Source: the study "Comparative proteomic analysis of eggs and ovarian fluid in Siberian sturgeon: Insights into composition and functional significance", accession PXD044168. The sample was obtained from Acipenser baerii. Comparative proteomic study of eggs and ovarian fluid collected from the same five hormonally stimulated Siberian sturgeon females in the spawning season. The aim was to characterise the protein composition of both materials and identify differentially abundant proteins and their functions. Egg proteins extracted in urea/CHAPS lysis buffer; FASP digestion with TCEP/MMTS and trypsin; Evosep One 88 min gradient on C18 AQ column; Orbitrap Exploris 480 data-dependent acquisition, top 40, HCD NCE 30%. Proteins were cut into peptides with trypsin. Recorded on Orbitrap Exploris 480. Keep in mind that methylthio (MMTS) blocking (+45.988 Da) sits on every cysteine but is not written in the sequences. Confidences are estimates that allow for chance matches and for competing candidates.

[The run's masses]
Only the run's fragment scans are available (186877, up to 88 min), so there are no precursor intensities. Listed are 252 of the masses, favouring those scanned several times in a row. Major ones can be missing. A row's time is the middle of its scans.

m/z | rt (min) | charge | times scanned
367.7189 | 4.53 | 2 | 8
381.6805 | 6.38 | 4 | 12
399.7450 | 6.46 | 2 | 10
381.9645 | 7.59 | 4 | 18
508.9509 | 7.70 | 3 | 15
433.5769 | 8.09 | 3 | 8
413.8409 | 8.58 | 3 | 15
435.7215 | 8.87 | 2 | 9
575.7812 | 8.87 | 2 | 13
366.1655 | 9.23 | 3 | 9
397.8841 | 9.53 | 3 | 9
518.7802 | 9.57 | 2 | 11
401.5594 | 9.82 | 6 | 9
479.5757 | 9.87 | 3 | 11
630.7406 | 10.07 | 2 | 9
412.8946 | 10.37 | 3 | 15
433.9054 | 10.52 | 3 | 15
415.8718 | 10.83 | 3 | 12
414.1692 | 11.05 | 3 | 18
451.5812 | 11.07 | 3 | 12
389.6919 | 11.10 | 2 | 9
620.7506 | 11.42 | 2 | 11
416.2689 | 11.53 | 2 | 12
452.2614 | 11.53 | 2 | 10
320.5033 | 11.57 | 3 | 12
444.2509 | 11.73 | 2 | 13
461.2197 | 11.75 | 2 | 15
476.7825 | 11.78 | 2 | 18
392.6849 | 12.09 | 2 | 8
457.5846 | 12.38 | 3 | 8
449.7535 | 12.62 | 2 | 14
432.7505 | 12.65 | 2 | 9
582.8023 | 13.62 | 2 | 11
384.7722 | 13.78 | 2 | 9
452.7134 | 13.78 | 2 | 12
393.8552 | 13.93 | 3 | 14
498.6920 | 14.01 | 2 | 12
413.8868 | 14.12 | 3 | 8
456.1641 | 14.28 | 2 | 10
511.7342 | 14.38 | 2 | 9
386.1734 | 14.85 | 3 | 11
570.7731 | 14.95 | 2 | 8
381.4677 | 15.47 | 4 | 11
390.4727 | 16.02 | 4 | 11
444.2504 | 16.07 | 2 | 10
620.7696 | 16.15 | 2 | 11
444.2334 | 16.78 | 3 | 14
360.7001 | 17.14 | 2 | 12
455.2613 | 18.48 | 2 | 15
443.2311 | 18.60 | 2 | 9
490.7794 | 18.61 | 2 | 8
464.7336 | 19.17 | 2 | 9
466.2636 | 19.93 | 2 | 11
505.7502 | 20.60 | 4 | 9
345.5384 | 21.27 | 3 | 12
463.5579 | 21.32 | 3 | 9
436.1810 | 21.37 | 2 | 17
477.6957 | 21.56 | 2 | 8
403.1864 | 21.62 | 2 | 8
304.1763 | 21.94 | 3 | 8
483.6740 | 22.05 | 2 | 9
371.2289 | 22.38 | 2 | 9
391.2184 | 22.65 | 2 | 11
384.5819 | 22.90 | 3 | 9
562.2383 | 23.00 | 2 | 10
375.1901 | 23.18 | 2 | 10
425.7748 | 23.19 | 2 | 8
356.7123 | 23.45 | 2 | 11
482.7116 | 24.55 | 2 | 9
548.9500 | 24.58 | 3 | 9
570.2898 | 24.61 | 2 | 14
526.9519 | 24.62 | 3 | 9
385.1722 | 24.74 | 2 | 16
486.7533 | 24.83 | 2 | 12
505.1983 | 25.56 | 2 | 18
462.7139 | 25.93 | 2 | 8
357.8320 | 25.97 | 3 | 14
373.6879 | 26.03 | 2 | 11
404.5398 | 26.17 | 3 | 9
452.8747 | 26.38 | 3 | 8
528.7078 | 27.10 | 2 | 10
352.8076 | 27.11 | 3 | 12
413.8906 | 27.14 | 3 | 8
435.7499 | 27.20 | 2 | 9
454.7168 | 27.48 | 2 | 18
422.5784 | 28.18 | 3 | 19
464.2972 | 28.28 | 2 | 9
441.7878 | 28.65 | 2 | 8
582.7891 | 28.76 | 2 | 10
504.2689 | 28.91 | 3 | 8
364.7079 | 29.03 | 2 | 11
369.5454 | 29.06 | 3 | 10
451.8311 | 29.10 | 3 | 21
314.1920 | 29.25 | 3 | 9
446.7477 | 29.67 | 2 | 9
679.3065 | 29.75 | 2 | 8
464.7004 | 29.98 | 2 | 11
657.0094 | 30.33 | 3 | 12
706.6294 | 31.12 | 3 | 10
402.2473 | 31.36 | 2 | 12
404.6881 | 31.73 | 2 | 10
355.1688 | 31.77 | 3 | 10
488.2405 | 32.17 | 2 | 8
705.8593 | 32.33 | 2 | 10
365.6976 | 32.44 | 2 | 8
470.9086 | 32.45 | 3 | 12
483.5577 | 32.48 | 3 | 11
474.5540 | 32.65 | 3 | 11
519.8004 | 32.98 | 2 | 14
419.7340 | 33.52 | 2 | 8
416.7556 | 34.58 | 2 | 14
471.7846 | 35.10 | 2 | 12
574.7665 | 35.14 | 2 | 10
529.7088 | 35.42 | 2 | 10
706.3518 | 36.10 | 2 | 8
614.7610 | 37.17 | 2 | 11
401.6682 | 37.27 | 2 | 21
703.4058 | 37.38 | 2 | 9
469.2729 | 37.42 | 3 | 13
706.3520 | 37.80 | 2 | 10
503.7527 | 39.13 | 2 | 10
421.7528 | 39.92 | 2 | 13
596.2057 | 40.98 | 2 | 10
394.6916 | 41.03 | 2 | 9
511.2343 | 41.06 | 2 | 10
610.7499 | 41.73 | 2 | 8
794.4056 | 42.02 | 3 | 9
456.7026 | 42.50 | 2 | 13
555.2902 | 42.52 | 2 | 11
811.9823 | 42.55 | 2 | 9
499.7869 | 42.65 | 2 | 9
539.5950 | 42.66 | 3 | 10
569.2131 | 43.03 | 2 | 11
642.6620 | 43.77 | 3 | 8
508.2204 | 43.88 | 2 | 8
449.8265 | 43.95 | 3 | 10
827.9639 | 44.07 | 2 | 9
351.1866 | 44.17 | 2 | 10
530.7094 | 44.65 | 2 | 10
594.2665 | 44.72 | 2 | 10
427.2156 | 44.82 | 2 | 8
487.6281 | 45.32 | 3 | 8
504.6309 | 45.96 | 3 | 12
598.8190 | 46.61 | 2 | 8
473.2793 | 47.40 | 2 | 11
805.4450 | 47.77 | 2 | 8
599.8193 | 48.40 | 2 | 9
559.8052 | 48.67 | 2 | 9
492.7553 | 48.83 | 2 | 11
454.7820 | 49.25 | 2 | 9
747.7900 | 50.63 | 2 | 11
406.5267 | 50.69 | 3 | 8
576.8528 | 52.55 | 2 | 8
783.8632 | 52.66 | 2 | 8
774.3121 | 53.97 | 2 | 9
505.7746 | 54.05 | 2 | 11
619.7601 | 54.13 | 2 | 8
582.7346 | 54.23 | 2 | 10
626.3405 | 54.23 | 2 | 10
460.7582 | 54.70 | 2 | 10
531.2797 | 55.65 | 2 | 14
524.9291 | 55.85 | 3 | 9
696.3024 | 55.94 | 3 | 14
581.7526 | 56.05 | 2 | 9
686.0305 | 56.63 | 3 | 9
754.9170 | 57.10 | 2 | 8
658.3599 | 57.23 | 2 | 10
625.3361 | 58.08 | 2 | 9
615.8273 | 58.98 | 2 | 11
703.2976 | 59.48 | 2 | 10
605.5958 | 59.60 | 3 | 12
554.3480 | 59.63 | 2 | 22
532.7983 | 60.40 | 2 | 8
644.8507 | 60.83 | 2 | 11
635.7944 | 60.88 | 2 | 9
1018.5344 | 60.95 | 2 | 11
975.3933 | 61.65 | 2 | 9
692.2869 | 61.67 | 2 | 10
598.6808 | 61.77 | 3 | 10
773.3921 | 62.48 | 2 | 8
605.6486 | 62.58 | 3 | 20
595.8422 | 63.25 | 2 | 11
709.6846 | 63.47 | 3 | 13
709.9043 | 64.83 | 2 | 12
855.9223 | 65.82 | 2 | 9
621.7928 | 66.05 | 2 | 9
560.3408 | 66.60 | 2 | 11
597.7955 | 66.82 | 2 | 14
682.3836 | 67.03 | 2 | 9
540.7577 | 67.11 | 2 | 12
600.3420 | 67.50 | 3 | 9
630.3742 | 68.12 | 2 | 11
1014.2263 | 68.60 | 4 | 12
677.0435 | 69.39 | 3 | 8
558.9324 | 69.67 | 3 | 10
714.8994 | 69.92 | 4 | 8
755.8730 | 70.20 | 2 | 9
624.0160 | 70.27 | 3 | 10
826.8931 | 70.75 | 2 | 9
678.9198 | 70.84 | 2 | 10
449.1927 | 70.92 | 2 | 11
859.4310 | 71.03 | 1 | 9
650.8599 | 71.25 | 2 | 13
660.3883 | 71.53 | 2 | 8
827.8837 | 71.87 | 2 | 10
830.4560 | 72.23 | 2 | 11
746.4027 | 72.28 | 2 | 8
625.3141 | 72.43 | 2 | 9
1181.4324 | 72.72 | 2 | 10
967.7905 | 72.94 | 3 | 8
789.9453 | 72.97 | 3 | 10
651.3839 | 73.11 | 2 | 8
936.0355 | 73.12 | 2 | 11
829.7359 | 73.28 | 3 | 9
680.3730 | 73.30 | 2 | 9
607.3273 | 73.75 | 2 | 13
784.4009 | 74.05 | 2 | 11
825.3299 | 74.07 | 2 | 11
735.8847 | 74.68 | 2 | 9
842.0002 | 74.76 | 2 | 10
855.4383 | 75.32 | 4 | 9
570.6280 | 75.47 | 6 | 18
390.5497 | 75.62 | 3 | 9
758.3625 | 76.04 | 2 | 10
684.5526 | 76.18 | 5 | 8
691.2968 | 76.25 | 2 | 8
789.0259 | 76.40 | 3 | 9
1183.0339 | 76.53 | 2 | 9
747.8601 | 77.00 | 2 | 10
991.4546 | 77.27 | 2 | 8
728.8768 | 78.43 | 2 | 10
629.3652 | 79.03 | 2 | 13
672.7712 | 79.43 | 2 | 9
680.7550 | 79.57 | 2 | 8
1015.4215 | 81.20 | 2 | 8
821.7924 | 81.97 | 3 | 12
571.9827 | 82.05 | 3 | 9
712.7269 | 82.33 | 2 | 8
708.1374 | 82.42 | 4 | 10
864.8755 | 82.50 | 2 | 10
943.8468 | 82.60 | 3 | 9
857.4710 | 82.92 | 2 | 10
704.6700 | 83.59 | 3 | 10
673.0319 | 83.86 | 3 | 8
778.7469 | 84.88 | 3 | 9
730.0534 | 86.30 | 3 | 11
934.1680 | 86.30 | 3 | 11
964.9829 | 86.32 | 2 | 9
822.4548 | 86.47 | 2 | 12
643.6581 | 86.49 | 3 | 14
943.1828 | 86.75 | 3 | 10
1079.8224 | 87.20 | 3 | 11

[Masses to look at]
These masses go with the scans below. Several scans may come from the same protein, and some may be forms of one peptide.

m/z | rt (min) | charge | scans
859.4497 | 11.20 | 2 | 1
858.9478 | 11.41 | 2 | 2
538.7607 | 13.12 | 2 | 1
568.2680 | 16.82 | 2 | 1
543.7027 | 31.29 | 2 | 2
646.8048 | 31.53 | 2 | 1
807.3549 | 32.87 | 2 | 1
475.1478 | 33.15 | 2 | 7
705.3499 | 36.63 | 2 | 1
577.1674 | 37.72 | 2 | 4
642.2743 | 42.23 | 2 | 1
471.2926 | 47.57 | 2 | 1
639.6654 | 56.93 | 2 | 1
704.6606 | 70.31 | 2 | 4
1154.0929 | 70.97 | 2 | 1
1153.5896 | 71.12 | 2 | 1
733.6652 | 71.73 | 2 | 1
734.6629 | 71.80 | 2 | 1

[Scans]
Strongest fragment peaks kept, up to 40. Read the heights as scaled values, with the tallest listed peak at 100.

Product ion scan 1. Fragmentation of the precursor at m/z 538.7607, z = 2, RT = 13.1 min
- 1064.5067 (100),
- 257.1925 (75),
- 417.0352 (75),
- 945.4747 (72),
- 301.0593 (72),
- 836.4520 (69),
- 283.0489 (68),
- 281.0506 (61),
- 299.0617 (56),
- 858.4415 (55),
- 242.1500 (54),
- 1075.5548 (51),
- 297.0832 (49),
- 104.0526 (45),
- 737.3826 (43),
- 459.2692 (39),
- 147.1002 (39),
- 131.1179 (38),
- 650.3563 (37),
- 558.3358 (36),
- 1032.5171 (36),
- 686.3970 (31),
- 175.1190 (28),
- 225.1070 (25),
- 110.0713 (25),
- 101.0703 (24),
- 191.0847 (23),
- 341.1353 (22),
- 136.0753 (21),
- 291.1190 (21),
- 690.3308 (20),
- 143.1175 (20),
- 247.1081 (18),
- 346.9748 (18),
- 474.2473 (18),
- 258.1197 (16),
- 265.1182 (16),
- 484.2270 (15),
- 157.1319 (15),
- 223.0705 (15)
Assignments: 175.1190 = y1; 459.2692 = y4; 558.3358 = y5; 686.3970 = y6; 858.4415 = y8; 945.4747 = y9; 191.0847 = a2; 101.0703 = imm. Q; 104.0526 = imm. M
Suggested sequence: MSGDQVANVR
Estimated probability: 99%

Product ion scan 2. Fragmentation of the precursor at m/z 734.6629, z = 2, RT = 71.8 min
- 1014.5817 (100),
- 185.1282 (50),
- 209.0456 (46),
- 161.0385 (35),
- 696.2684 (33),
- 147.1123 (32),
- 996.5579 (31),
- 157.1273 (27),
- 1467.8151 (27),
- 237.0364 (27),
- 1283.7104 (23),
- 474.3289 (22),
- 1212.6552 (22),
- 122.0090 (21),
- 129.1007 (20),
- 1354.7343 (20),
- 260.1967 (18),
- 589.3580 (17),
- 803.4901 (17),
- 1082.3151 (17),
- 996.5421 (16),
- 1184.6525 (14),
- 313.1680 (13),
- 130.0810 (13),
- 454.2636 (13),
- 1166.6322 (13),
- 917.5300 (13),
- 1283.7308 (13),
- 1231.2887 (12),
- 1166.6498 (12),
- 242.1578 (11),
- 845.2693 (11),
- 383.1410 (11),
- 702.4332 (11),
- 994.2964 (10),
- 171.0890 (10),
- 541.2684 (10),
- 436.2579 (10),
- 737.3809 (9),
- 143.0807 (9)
Assignments: 147.1123 = y1; 383.1410 = y3; 696.2684 = y6; 845.2693 = y7; 237.0364 = b2; 129.1007 = y1-H2O
Suggested sequence: SCCSCCPTDCSK with an M+2 precursor
Estimated probability: 80%

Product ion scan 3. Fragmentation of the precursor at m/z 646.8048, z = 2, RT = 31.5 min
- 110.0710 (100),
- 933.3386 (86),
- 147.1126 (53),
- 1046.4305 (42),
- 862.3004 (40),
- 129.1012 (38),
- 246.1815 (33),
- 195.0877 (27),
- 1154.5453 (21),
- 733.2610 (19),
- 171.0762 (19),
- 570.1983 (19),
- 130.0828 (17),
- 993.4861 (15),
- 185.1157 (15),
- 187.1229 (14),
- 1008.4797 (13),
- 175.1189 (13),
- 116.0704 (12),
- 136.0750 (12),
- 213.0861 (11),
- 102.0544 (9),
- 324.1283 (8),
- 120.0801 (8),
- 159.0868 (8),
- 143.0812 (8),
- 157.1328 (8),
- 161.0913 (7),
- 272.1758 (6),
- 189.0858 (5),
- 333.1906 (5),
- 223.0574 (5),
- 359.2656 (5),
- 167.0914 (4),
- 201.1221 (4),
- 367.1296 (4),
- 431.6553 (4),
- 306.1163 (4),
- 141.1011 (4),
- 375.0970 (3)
Assignments: 147.1126 = y1; 246.1815 = y2; 359.2656 = y3; 1154.5453 = y10; 195.0877 = b2; 324.1283 = b3; 570.1983 = b5; 733.2610 = b6; 367.1296 = b6++; 862.3004 = b7; 431.6553 = b7++; 933.3386 = b8; 1046.4305 = b9; 129.1012 = y1-H2O; 306.1163 = b3-H2O; 167.0914 = a2; 102.0544 = imm. E; 110.0710 = imm. H; 136.0750 = imm. Y
Suggested sequence: HGEMDYEAIVK with an M+1 precursor
Estimated probability: 99%

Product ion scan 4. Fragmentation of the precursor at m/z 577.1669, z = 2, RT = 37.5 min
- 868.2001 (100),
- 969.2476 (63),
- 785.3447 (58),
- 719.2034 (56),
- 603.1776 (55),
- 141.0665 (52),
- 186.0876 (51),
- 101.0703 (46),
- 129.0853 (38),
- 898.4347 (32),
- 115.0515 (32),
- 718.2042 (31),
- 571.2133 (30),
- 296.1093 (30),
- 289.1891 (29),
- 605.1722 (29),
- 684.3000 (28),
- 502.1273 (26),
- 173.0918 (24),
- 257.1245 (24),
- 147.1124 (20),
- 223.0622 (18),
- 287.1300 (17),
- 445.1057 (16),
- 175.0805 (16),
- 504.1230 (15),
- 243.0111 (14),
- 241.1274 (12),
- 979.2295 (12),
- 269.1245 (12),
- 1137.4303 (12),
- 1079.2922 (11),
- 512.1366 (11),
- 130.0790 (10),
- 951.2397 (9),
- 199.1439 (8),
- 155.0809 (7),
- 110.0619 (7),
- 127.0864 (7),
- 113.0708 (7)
Assignments: 147.1124 = y1; 296.1093 = y2; 445.1057 = y3; 502.1273 = y4; 603.1776 = y5; 718.2042 = y6; 115.0515 = b2; 186.0876 = b3; 287.1300 = b4; 1079.2922 = y10-NH3; 269.1245 = b4-H2O
Suggested sequence: GGATCDTGCCK
Estimated probability: 99%

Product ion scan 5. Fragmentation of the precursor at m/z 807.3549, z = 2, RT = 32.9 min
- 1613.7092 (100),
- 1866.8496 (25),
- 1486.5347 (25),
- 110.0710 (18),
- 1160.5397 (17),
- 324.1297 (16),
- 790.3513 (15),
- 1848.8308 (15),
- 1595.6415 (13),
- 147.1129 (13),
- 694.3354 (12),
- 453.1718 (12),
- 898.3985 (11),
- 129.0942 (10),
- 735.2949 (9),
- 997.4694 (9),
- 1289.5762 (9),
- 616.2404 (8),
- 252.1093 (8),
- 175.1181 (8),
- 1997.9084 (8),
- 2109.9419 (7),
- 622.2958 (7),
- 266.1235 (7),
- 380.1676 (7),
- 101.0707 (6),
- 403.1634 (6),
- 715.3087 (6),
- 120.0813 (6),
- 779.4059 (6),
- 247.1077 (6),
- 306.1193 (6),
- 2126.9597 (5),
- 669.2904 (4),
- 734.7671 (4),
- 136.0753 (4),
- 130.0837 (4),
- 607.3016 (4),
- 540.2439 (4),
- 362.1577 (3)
Assignments: 147.1129 = y1; 540.2439 = y4; 669.2904 = y5; 898.3985 = y7; 997.4694 = y8; 1160.5397 = y9; 1289.5762 = y10; 324.1297 = b3; 453.1718 = b4; 616.2404 = b5; 715.3087 = b6; 130.0837 = y1-NH3; 306.1193 = b3-H2O; 101.0707 = imm. Q; 110.0710 = imm. H; 120.0813 = imm. F; 136.0753 = imm. Y
Suggested sequence: ADHEYVTQEDFMK with an M+1 precursor
Estimated probability: 99%

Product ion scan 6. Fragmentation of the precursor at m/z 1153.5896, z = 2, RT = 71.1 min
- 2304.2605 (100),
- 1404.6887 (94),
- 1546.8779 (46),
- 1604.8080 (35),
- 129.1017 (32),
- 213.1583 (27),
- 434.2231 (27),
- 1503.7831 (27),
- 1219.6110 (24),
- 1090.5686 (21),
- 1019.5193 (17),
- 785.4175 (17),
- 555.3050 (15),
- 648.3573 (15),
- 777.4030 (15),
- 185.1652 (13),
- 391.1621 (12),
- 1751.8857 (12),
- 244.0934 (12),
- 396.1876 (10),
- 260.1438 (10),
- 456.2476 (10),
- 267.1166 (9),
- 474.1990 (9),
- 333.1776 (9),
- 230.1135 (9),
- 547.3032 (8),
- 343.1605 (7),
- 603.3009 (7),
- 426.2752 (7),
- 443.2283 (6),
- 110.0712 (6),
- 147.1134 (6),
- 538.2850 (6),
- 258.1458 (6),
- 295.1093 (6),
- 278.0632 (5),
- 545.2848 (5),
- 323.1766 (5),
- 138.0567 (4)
Assignments: 147.1134 = y1; 333.1776 = y3; 434.2231 = y4; 547.3032 = y5; 648.3573 = y6; 777.4030 = y7; 1019.5193 = y9; 1090.5686 = y10; 1219.6110 = y11; 1404.6887 = y13; 1503.7831 = y14; 1604.8080 = y15; 1751.8857 = y16; 213.1583 = b2; 426.2752 = b4; 555.3050 = b5; 129.1017 = y1-H2O; 258.1458 = y2-H2O; 538.2850 = b5-NH3; 785.4175 = b7-H2O; 185.1652 = a2; 244.0934 = internal NE; 343.1605 = internal VNE; 391.1621 = internal NEF; 456.2476 = internal LVNE
Suggested sequence: VLVNEFTVGQEAELETITGEK
Estimated probability: 99%

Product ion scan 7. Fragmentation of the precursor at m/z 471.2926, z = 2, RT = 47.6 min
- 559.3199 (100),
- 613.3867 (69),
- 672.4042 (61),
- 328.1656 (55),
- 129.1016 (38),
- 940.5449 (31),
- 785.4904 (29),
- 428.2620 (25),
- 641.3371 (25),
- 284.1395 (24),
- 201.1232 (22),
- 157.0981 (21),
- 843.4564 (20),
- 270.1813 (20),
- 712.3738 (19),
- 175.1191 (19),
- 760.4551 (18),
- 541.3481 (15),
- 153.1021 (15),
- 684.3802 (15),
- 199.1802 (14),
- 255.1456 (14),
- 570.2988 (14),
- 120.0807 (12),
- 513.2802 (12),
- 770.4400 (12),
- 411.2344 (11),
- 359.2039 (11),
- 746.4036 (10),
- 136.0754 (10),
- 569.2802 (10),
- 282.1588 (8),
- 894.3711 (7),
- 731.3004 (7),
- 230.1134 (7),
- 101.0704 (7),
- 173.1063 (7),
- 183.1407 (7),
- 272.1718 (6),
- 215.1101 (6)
Assignments: 175.1191 = y1; 672.4042 = y6; 785.4904 = y7; 157.0981 = b2; 270.1813 = b3; 129.1016 = a2
Suggested sequence: GVISTPVIR
Estimated probability: 30%

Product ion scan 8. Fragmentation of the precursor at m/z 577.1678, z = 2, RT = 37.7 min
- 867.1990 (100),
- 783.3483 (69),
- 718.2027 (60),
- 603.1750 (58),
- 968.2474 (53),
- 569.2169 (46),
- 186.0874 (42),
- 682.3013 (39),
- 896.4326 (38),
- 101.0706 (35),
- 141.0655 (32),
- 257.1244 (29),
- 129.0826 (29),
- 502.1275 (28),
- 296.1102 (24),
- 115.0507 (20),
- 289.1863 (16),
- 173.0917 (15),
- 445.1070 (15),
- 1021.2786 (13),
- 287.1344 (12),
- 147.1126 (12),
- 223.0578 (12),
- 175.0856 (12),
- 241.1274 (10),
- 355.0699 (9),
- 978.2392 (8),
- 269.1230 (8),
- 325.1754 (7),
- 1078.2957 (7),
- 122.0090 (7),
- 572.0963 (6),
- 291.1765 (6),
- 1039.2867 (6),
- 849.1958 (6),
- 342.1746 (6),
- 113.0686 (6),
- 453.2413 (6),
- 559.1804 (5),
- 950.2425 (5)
The same precursor as scan 4 and at about the same time. Shared peaks include scan 4's b3, b4, y1, y2, y3, y4, y5 and y6.
Assignments: 147.1126 = y1; 296.1102 = y2; 445.1070 = y3; 502.1275 = y4; 603.1750 = y5; 718.2027 = y6; 867.1990 = y7; 968.2474 = y8; 1039.2867 = y9; 115.0507 = b2; 186.0874 = b3; 287.1344 = b4; 849.1958 = y7-H2O; 950.2425 = y8-H2O; 1021.2786 = y9-H2O; 1078.2957 = y10-H2O; 269.1230 = b4-H2O; 173.0917 = internal AT
Suggested sequence: GGATCDTGCCK
Estimated probability: 99%
Likely co-fragmented peptide: AGQLTLGTSCR/2 at m/z 576.78, with 257.1244 = b3; 569.2169 = y5; 682.3013 = y6; 783.3483 = y7; 896.4326 = y8

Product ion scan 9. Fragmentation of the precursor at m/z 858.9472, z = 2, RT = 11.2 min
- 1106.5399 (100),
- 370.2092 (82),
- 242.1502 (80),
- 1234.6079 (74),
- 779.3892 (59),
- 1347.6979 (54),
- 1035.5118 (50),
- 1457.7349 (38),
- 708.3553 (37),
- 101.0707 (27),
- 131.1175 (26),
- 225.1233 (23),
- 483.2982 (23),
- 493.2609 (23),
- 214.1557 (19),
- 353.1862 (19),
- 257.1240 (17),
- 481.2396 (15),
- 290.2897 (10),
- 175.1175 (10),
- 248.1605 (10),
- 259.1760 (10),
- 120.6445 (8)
Assignments: 248.1605 = y2; 493.2609 = y5; 708.3553 = y7; 779.3892 = y8; 1035.5118 = y10; 1106.5399 = y11; 1234.6079 = y12; 1347.6979 = y13; 242.1502 = b2; 370.2092 = b3; 483.2982 = b4; 1457.7349 = y14-H2O; 225.1233 = b2-NH3; 353.1862 = b3-NH3; 214.1557 = a2; 257.1240 = internal QQ; 101.0707 = imm. Q
Suggested sequence: IQQLQAQQASQSGTTK
Estimated probability: 99%

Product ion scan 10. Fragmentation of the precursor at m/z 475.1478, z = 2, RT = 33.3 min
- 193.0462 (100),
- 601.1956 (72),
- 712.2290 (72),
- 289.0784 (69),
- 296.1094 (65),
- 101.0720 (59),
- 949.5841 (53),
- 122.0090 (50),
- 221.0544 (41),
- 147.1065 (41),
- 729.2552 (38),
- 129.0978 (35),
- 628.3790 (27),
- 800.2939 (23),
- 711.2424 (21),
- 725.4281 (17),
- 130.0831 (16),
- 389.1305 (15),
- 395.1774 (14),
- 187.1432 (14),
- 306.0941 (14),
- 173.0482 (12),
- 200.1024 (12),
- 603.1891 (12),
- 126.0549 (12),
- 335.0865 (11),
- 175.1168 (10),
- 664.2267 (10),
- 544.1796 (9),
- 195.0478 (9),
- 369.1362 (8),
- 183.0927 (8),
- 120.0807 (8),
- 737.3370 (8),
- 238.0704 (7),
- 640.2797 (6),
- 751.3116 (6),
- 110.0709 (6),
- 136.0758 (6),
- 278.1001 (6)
Assignments: 296.1094 = y2; 395.1774 = y3; 544.1796 = y4; 601.1956 = y5; 729.2552 = y6; 800.2939 = y7; 278.1001 = y2-H2O; 712.2290 = y6-NH3; 122.0090 = a1; 193.0462 = a2; 200.1024 = internal AQ; 306.0941 = internal GCV; 335.0865 = internal QGC; 101.0720 = imm. Q
Suggested sequence: CAQGCVCK
Estimated probability: 99%

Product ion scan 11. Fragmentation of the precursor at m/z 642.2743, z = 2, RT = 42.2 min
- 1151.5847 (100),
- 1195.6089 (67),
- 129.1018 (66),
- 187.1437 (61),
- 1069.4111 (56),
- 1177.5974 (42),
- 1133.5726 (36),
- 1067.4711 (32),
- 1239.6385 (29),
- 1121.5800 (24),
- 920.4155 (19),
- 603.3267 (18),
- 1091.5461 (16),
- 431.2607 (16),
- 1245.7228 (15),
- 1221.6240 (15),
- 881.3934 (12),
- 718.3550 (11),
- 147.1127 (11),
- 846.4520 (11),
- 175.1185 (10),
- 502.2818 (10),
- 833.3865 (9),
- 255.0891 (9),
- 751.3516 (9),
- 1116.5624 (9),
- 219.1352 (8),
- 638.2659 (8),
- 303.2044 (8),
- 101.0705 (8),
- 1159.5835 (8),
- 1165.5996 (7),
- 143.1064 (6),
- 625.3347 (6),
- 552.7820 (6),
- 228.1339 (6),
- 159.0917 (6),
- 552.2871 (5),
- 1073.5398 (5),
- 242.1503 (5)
Assignments: 175.1185 = y1; 502.2818 = y4; 603.3267 = y5; 718.3550 = y6; 833.3865 = y7; 920.4155 = y8; 1069.4111 = y9; 187.1437 = a2
Suggested sequence: TLCSDDTPMVR
Estimated probability: 99%

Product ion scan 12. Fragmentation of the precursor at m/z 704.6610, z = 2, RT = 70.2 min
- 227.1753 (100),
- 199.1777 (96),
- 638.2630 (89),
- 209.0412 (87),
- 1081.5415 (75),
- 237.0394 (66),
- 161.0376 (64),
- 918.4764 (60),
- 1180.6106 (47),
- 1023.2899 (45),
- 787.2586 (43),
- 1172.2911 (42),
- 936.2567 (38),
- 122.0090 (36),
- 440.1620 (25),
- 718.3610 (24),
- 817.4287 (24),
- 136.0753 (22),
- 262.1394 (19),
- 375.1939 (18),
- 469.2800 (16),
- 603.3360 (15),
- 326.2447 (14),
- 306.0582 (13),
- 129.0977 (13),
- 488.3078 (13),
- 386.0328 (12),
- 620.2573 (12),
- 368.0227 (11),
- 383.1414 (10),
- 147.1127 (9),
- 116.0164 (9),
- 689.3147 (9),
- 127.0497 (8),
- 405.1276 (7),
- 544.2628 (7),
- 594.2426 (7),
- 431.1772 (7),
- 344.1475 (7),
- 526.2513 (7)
Assignments: 147.1127 = y1; 383.1414 = y3; 440.1620 = y4; 638.2630 = y6; 787.2586 = y7; 936.2567 = y8; 1023.2899 = y9; 1172.2911 = y10; 386.0328 = b3; 620.2573 = y6-H2O; 368.0227 = b3-H2O; 209.0412 = a2; 405.1276 = internal CPTG
Suggested sequence: SCCSCCPTGCSK
Estimated probability: 99%
Likely co-fragmented peptide: LLVYTVDDLIDK/2 at m/z 703.89, with 227.1753 = b2; 262.1394 = y2; 326.2447 = b3; 488.3078 = y4; 603.3360 = y5; 718.3610 = y6; 817.4287 = y7; 918.4764 = y8; 1081.5415 = y9; 1180.6106 = y10

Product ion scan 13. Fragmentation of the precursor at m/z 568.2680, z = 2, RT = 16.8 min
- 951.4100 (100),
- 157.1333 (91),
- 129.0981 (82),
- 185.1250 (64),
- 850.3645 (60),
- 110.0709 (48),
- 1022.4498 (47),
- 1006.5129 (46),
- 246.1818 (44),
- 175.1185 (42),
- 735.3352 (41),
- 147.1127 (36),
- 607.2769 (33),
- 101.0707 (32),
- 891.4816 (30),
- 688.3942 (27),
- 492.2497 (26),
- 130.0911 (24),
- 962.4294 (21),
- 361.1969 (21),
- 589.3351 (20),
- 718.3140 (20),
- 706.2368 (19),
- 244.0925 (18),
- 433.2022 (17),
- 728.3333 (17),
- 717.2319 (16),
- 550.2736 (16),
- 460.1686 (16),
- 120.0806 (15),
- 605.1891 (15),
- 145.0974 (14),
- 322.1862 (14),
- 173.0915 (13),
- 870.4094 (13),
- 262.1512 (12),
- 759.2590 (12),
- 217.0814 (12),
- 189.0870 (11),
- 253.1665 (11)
Assignments: 147.1127 = y1; 246.1818 = y2; 492.2497 = y4; 607.2769 = y5; 735.3352 = y6; 850.3645 = y7; 951.4100 = y8; 1022.4498 = y9; 718.3140 = y6-NH3; 157.1333 = a2; 145.0974 = internal AT-CO; 173.0915 = internal AT; 189.0870 = internal TD-CO; 217.0814 = internal TD; 244.0925 = internal DQ; 460.1686 = internal TDQD; 101.0707 = imm. Q
Suggested sequence: LATDQDMDVK
Estimated probability: 99%

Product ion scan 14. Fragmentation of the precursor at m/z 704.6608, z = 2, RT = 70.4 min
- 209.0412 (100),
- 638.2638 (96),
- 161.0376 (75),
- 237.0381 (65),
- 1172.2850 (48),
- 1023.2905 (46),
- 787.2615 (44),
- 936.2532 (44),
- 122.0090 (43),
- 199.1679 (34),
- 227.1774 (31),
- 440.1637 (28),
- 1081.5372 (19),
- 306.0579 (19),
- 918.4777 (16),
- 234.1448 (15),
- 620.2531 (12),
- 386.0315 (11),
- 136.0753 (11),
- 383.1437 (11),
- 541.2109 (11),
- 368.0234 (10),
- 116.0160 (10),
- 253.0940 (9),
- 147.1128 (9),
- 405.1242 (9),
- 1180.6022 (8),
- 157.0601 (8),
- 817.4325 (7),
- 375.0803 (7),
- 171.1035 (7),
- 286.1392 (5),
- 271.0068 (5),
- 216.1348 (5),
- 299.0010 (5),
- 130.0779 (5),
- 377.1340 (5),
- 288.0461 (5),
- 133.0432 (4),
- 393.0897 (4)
Same precursor as scan 12 and at about the same time. Recurring here: that scan's y1, y3, y4, y6, y7, y8, y9 and y10.
Assignments: 147.1128 = y1; 234.1448 = y2; 383.1437 = y3; 440.1637 = y4; 541.2109 = y5; 638.2638 = y6; 787.2615 = y7; 936.2532 = y8; 1023.2905 = y9; 1172.2850 = y10; 237.0381 = b2; 386.0315 = b3; 216.1348 = y2-H2O; 620.2531 = y6-H2O; 368.0234 = b3-H2O; 209.0412 = a2; 271.0068 = internal CC-CO; 299.0010 = internal CC; 405.1242 = internal CPTG
Suggested sequence: SCCSCCPTGCSK
Estimated probability: 99%
Likely co-fragmented peptide: LLVYTVDDLIDK/2 at m/z 703.89, with 227.1774 = b2; 817.4325 = y7; 918.4777 = y8; 1081.5372 = y9; 1180.6022 = y10

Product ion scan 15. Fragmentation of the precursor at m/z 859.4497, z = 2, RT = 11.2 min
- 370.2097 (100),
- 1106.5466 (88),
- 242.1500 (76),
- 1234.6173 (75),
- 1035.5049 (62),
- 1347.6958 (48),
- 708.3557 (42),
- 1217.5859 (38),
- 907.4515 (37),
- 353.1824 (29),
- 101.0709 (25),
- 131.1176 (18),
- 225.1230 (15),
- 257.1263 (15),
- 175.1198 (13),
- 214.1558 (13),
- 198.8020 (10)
Assignments: 708.3557 = y7; 907.4515 = y9; 1035.5049 = y10; 1106.5466 = y11; 1234.6173 = y12; 1347.6958 = y13; 242.1500 = b2; 370.2097 = b3; 1217.5859 = y12-NH3; 225.1230 = b2-NH3; 353.1824 = b3-NH3; 214.1558 = a2; 257.1263 = internal QQ; 101.0709 = imm. Q
Suggested sequence: IQQLQAQQASQSGTTK with an M+1 precursor
Estimated probability: 90%

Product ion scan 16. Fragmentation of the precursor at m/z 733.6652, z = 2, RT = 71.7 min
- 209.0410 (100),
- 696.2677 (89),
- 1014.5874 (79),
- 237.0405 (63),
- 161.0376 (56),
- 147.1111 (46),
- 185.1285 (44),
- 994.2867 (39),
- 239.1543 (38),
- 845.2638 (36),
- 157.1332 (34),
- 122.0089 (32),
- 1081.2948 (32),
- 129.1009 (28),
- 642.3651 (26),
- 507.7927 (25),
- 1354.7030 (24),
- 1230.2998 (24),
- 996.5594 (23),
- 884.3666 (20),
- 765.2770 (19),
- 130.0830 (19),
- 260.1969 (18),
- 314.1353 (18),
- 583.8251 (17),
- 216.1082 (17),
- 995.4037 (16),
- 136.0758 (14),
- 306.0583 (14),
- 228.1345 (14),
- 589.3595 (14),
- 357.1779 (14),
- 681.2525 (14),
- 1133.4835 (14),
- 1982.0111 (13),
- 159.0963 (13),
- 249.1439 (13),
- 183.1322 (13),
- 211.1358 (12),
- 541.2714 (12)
Assignments: 147.1111 = y1; 696.2677 = y6; 845.2638 = y7; 1081.2948 = y9; 1230.2998 = y10; 237.0405 = b2; 129.1009 = y1-H2O; 209.0410 = a2; 314.1353 = internal PTD
Suggested sequence: SCCSCCPTDCSK
Estimated probability: 85%

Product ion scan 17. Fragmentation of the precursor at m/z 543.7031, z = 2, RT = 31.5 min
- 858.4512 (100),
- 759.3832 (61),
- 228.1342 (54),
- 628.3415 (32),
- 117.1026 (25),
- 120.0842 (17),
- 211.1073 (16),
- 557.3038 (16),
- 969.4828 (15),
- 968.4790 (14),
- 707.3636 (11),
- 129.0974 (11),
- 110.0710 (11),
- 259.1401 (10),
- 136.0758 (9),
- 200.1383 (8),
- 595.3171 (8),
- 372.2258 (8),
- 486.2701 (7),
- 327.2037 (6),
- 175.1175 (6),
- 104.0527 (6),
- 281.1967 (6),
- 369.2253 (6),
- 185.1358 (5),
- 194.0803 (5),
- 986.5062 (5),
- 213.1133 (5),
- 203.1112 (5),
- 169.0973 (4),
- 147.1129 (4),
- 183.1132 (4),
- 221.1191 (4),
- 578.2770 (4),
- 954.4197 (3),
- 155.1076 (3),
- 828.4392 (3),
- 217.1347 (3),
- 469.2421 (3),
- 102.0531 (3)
Assignments: none made
Suggested sequence: unknown

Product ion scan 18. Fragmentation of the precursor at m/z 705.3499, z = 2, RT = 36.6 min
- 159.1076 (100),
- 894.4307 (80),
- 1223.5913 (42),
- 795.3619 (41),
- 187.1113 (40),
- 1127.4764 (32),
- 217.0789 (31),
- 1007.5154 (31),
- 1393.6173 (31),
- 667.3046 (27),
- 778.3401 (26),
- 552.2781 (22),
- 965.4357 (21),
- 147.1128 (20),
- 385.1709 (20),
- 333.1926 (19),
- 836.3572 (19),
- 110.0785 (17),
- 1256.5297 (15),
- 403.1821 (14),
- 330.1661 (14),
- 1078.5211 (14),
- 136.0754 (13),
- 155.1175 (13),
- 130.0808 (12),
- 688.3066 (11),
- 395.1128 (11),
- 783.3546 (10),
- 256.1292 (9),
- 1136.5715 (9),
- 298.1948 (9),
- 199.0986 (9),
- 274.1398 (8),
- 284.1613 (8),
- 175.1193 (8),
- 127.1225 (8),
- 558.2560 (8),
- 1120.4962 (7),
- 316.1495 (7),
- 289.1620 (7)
Assignments: 147.1128 = y1; 552.2781 = y5; 667.3046 = y6; 795.3619 = y7; 894.4307 = y8; 1007.5154 = y9; 1223.5913 = y11; 274.1398 = b3; 403.1821 = b4; 778.3401 = y7-NH3; 256.1292 = b3-H2O; 385.1709 = b4-H2O; 316.1495 = internal VSE; 330.1661 = internal SEI
Suggested sequence: SVSEIVQDGNSFK
Estimated probability: 99%

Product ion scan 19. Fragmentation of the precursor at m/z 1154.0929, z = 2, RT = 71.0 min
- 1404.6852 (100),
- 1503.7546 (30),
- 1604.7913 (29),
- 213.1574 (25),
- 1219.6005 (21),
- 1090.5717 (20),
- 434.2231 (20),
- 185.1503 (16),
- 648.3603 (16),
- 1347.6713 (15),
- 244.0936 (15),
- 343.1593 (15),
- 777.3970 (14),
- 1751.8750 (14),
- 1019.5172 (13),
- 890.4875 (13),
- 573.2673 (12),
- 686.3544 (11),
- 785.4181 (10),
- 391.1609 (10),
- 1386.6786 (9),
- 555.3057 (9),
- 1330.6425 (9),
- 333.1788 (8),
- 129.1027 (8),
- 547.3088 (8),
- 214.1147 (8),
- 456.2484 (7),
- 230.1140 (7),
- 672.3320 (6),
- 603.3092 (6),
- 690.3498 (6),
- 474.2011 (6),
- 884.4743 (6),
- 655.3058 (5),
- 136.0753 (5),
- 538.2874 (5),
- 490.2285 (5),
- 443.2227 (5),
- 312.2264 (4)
Assignments: 333.1788 = y3; 434.2231 = y4; 547.3088 = y5; 648.3603 = y6; 777.3970 = y7; 890.4875 = y8; 1019.5172 = y9; 1090.5717 = y10; 1219.6005 = y11; 1347.6713 = y12; 1404.6852 = y13; 1503.7546 = y14; 1604.7913 = y15; 1751.8750 = y16; 213.1574 = b2; 312.2264 = b3; 555.3057 = b5; 129.1027 = y1-H2O; 1330.6425 = y12-NH3; 1386.6786 = y13-H2O; 538.2874 = b5-NH3; 785.4181 = b7-H2O; 884.4743 = b8-H2O; 244.0936 = internal NE; 343.1593 = internal VNE; 391.1609 = internal NEF; 456.2484 = internal LVNE; 490.2285 = internal VNEF
Suggested sequence: VLVNEFTVGQEAELETITGEK with an M+1 precursor
Estimated probability: 99%

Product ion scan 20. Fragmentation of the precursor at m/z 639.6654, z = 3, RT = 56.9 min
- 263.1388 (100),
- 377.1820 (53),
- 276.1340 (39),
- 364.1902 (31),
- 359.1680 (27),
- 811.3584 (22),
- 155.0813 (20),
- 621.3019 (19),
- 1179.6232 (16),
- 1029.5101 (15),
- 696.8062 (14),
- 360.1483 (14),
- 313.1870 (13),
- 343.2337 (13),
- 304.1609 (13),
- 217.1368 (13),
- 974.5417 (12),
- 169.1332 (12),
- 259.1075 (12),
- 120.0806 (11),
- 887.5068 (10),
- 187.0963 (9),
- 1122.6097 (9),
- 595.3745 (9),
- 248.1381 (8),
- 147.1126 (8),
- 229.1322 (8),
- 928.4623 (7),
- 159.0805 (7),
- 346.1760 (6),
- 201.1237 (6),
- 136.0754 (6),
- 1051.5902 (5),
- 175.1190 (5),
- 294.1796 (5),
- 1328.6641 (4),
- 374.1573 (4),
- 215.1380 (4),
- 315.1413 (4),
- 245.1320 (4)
Assignments: none made
Suggested sequence: unassigned

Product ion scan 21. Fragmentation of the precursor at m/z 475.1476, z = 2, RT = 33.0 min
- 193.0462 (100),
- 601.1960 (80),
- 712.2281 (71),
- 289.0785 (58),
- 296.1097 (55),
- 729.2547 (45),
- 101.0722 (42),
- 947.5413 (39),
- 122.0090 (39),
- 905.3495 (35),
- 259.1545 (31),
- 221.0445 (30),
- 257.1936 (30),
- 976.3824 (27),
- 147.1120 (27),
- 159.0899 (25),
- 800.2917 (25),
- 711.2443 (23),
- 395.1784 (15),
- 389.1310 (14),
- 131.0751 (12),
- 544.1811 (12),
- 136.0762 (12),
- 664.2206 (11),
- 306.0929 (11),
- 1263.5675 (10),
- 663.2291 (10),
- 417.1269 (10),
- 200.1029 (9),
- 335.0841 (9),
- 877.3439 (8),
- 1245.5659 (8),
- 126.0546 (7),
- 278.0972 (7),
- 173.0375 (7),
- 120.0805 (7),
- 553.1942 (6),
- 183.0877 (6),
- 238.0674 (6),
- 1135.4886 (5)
Same precursor as scan 10 and at about the same time. The peaks in common include that scan's y2, y3, y5, y6 and y7.
Assignments: 147.1120 = y1; 296.1097 = y2; 395.1784 = y3; 601.1960 = y5; 729.2547 = y6; 800.2917 = y7; 221.0445 = b2; 278.0972 = y2-H2O; 712.2281 = y6-NH3; 122.0090 = a1; 193.0462 = a2; 200.1029 = internal AQ; 306.0929 = internal GCV; 335.0841 = internal QGC; 101.0722 = imm. Q
Suggested sequence: CAQGCVCK
Estimated probability: 99%

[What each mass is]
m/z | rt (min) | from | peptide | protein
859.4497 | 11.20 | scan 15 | IQQLQAQQASQSGTTK with an M+1 precursor | PFDN5
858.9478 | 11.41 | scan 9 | IQQLQAQQASQSGTTK | PFDN5
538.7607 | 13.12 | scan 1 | MSGDQVANVR | PPP2R1A
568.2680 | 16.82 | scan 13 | LATDQDMDVK | PPP2R1A
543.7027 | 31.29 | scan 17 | unassigned | -
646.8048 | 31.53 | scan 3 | HGEMDYEAIVK with an M+1 precursor | 26S proteasome regulatory subunit 10B (A0A444UTT7)
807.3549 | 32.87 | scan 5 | ADHEYVTQEDFMK with an M+1 precursor | 26S proteasome regulatory subunit 10B (A0A444UTT7)
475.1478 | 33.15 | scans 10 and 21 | CAQGCVCK | Metallothionein (A0A0S2LLI0)
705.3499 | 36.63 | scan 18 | SVSEIVQDGNSFK | Fatty acid-binding protein 1, liver (A0A444USP2)
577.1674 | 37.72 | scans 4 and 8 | GGATCDTGCCK | Metallothionein (A0A0S2LLI0)
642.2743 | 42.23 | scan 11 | TLCSDDTPMVR | PPP2R1A
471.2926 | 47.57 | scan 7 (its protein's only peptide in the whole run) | GVISTPVIR (only a guess) | FAM120A, if the peptide is right (rests on one peptide)
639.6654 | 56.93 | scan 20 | unassigned | -
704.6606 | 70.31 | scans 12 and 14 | SCCSCCPTGCSK | a variant or close relative of Metallothionein (A0A0S2LLI0)
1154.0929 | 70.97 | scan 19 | VLVNEFTVGQEAELETITGEK with an M+1 precursor | Fatty acid-binding protein 1, liver (A0A444USP2)
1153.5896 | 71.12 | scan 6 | VLVNEFTVGQEAELETITGEK | Fatty acid-binding protein 1, liver (A0A444USP2)
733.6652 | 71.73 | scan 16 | SCCSCCPTDCSK | Metallothionein (A0A0S2LLI0)
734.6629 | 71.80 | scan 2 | SCCSCCPTDCSK with an M+2 precursor (uncertain) | Metallothionein (A0A0S2LLI0), if the peptide is right

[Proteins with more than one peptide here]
- Scans 1, 11 and 13: 3 peptides of Serine/threonine-protein phosphatase 2A 65 kDa regulatory subunit A beta isoform-like (PPP2R1A, A0AAD8CQW8, Acipenser oxyrinchus). These scans cover residues 201-211, 557-566 and 596-605 of its 618 residues.
- Scans 3 and 5: 2 peptides of 26S proteasome regulatory subunit 10B (EOD39_21021, A0A444UTT7, Acipenser ruthenus). These scans cover residues 323-333 and 357-369 of its 389 residues.
- Scans 4, 8, 10, 12, 14, 16 and 21: 4 peptides of Metallothionein (A0A0S2LLI0, Acipenser ruthenus) or of its close relatives. Scan 2 may belong here too.
- Scans 6, 18 and 19: 2 peptides of Fatty acid-binding protein 1, liver (EOD39_21443, A0A444USP2, Acipenser ruthenus). These scans cover residues 32-44 and 53-73 of its 148 residues.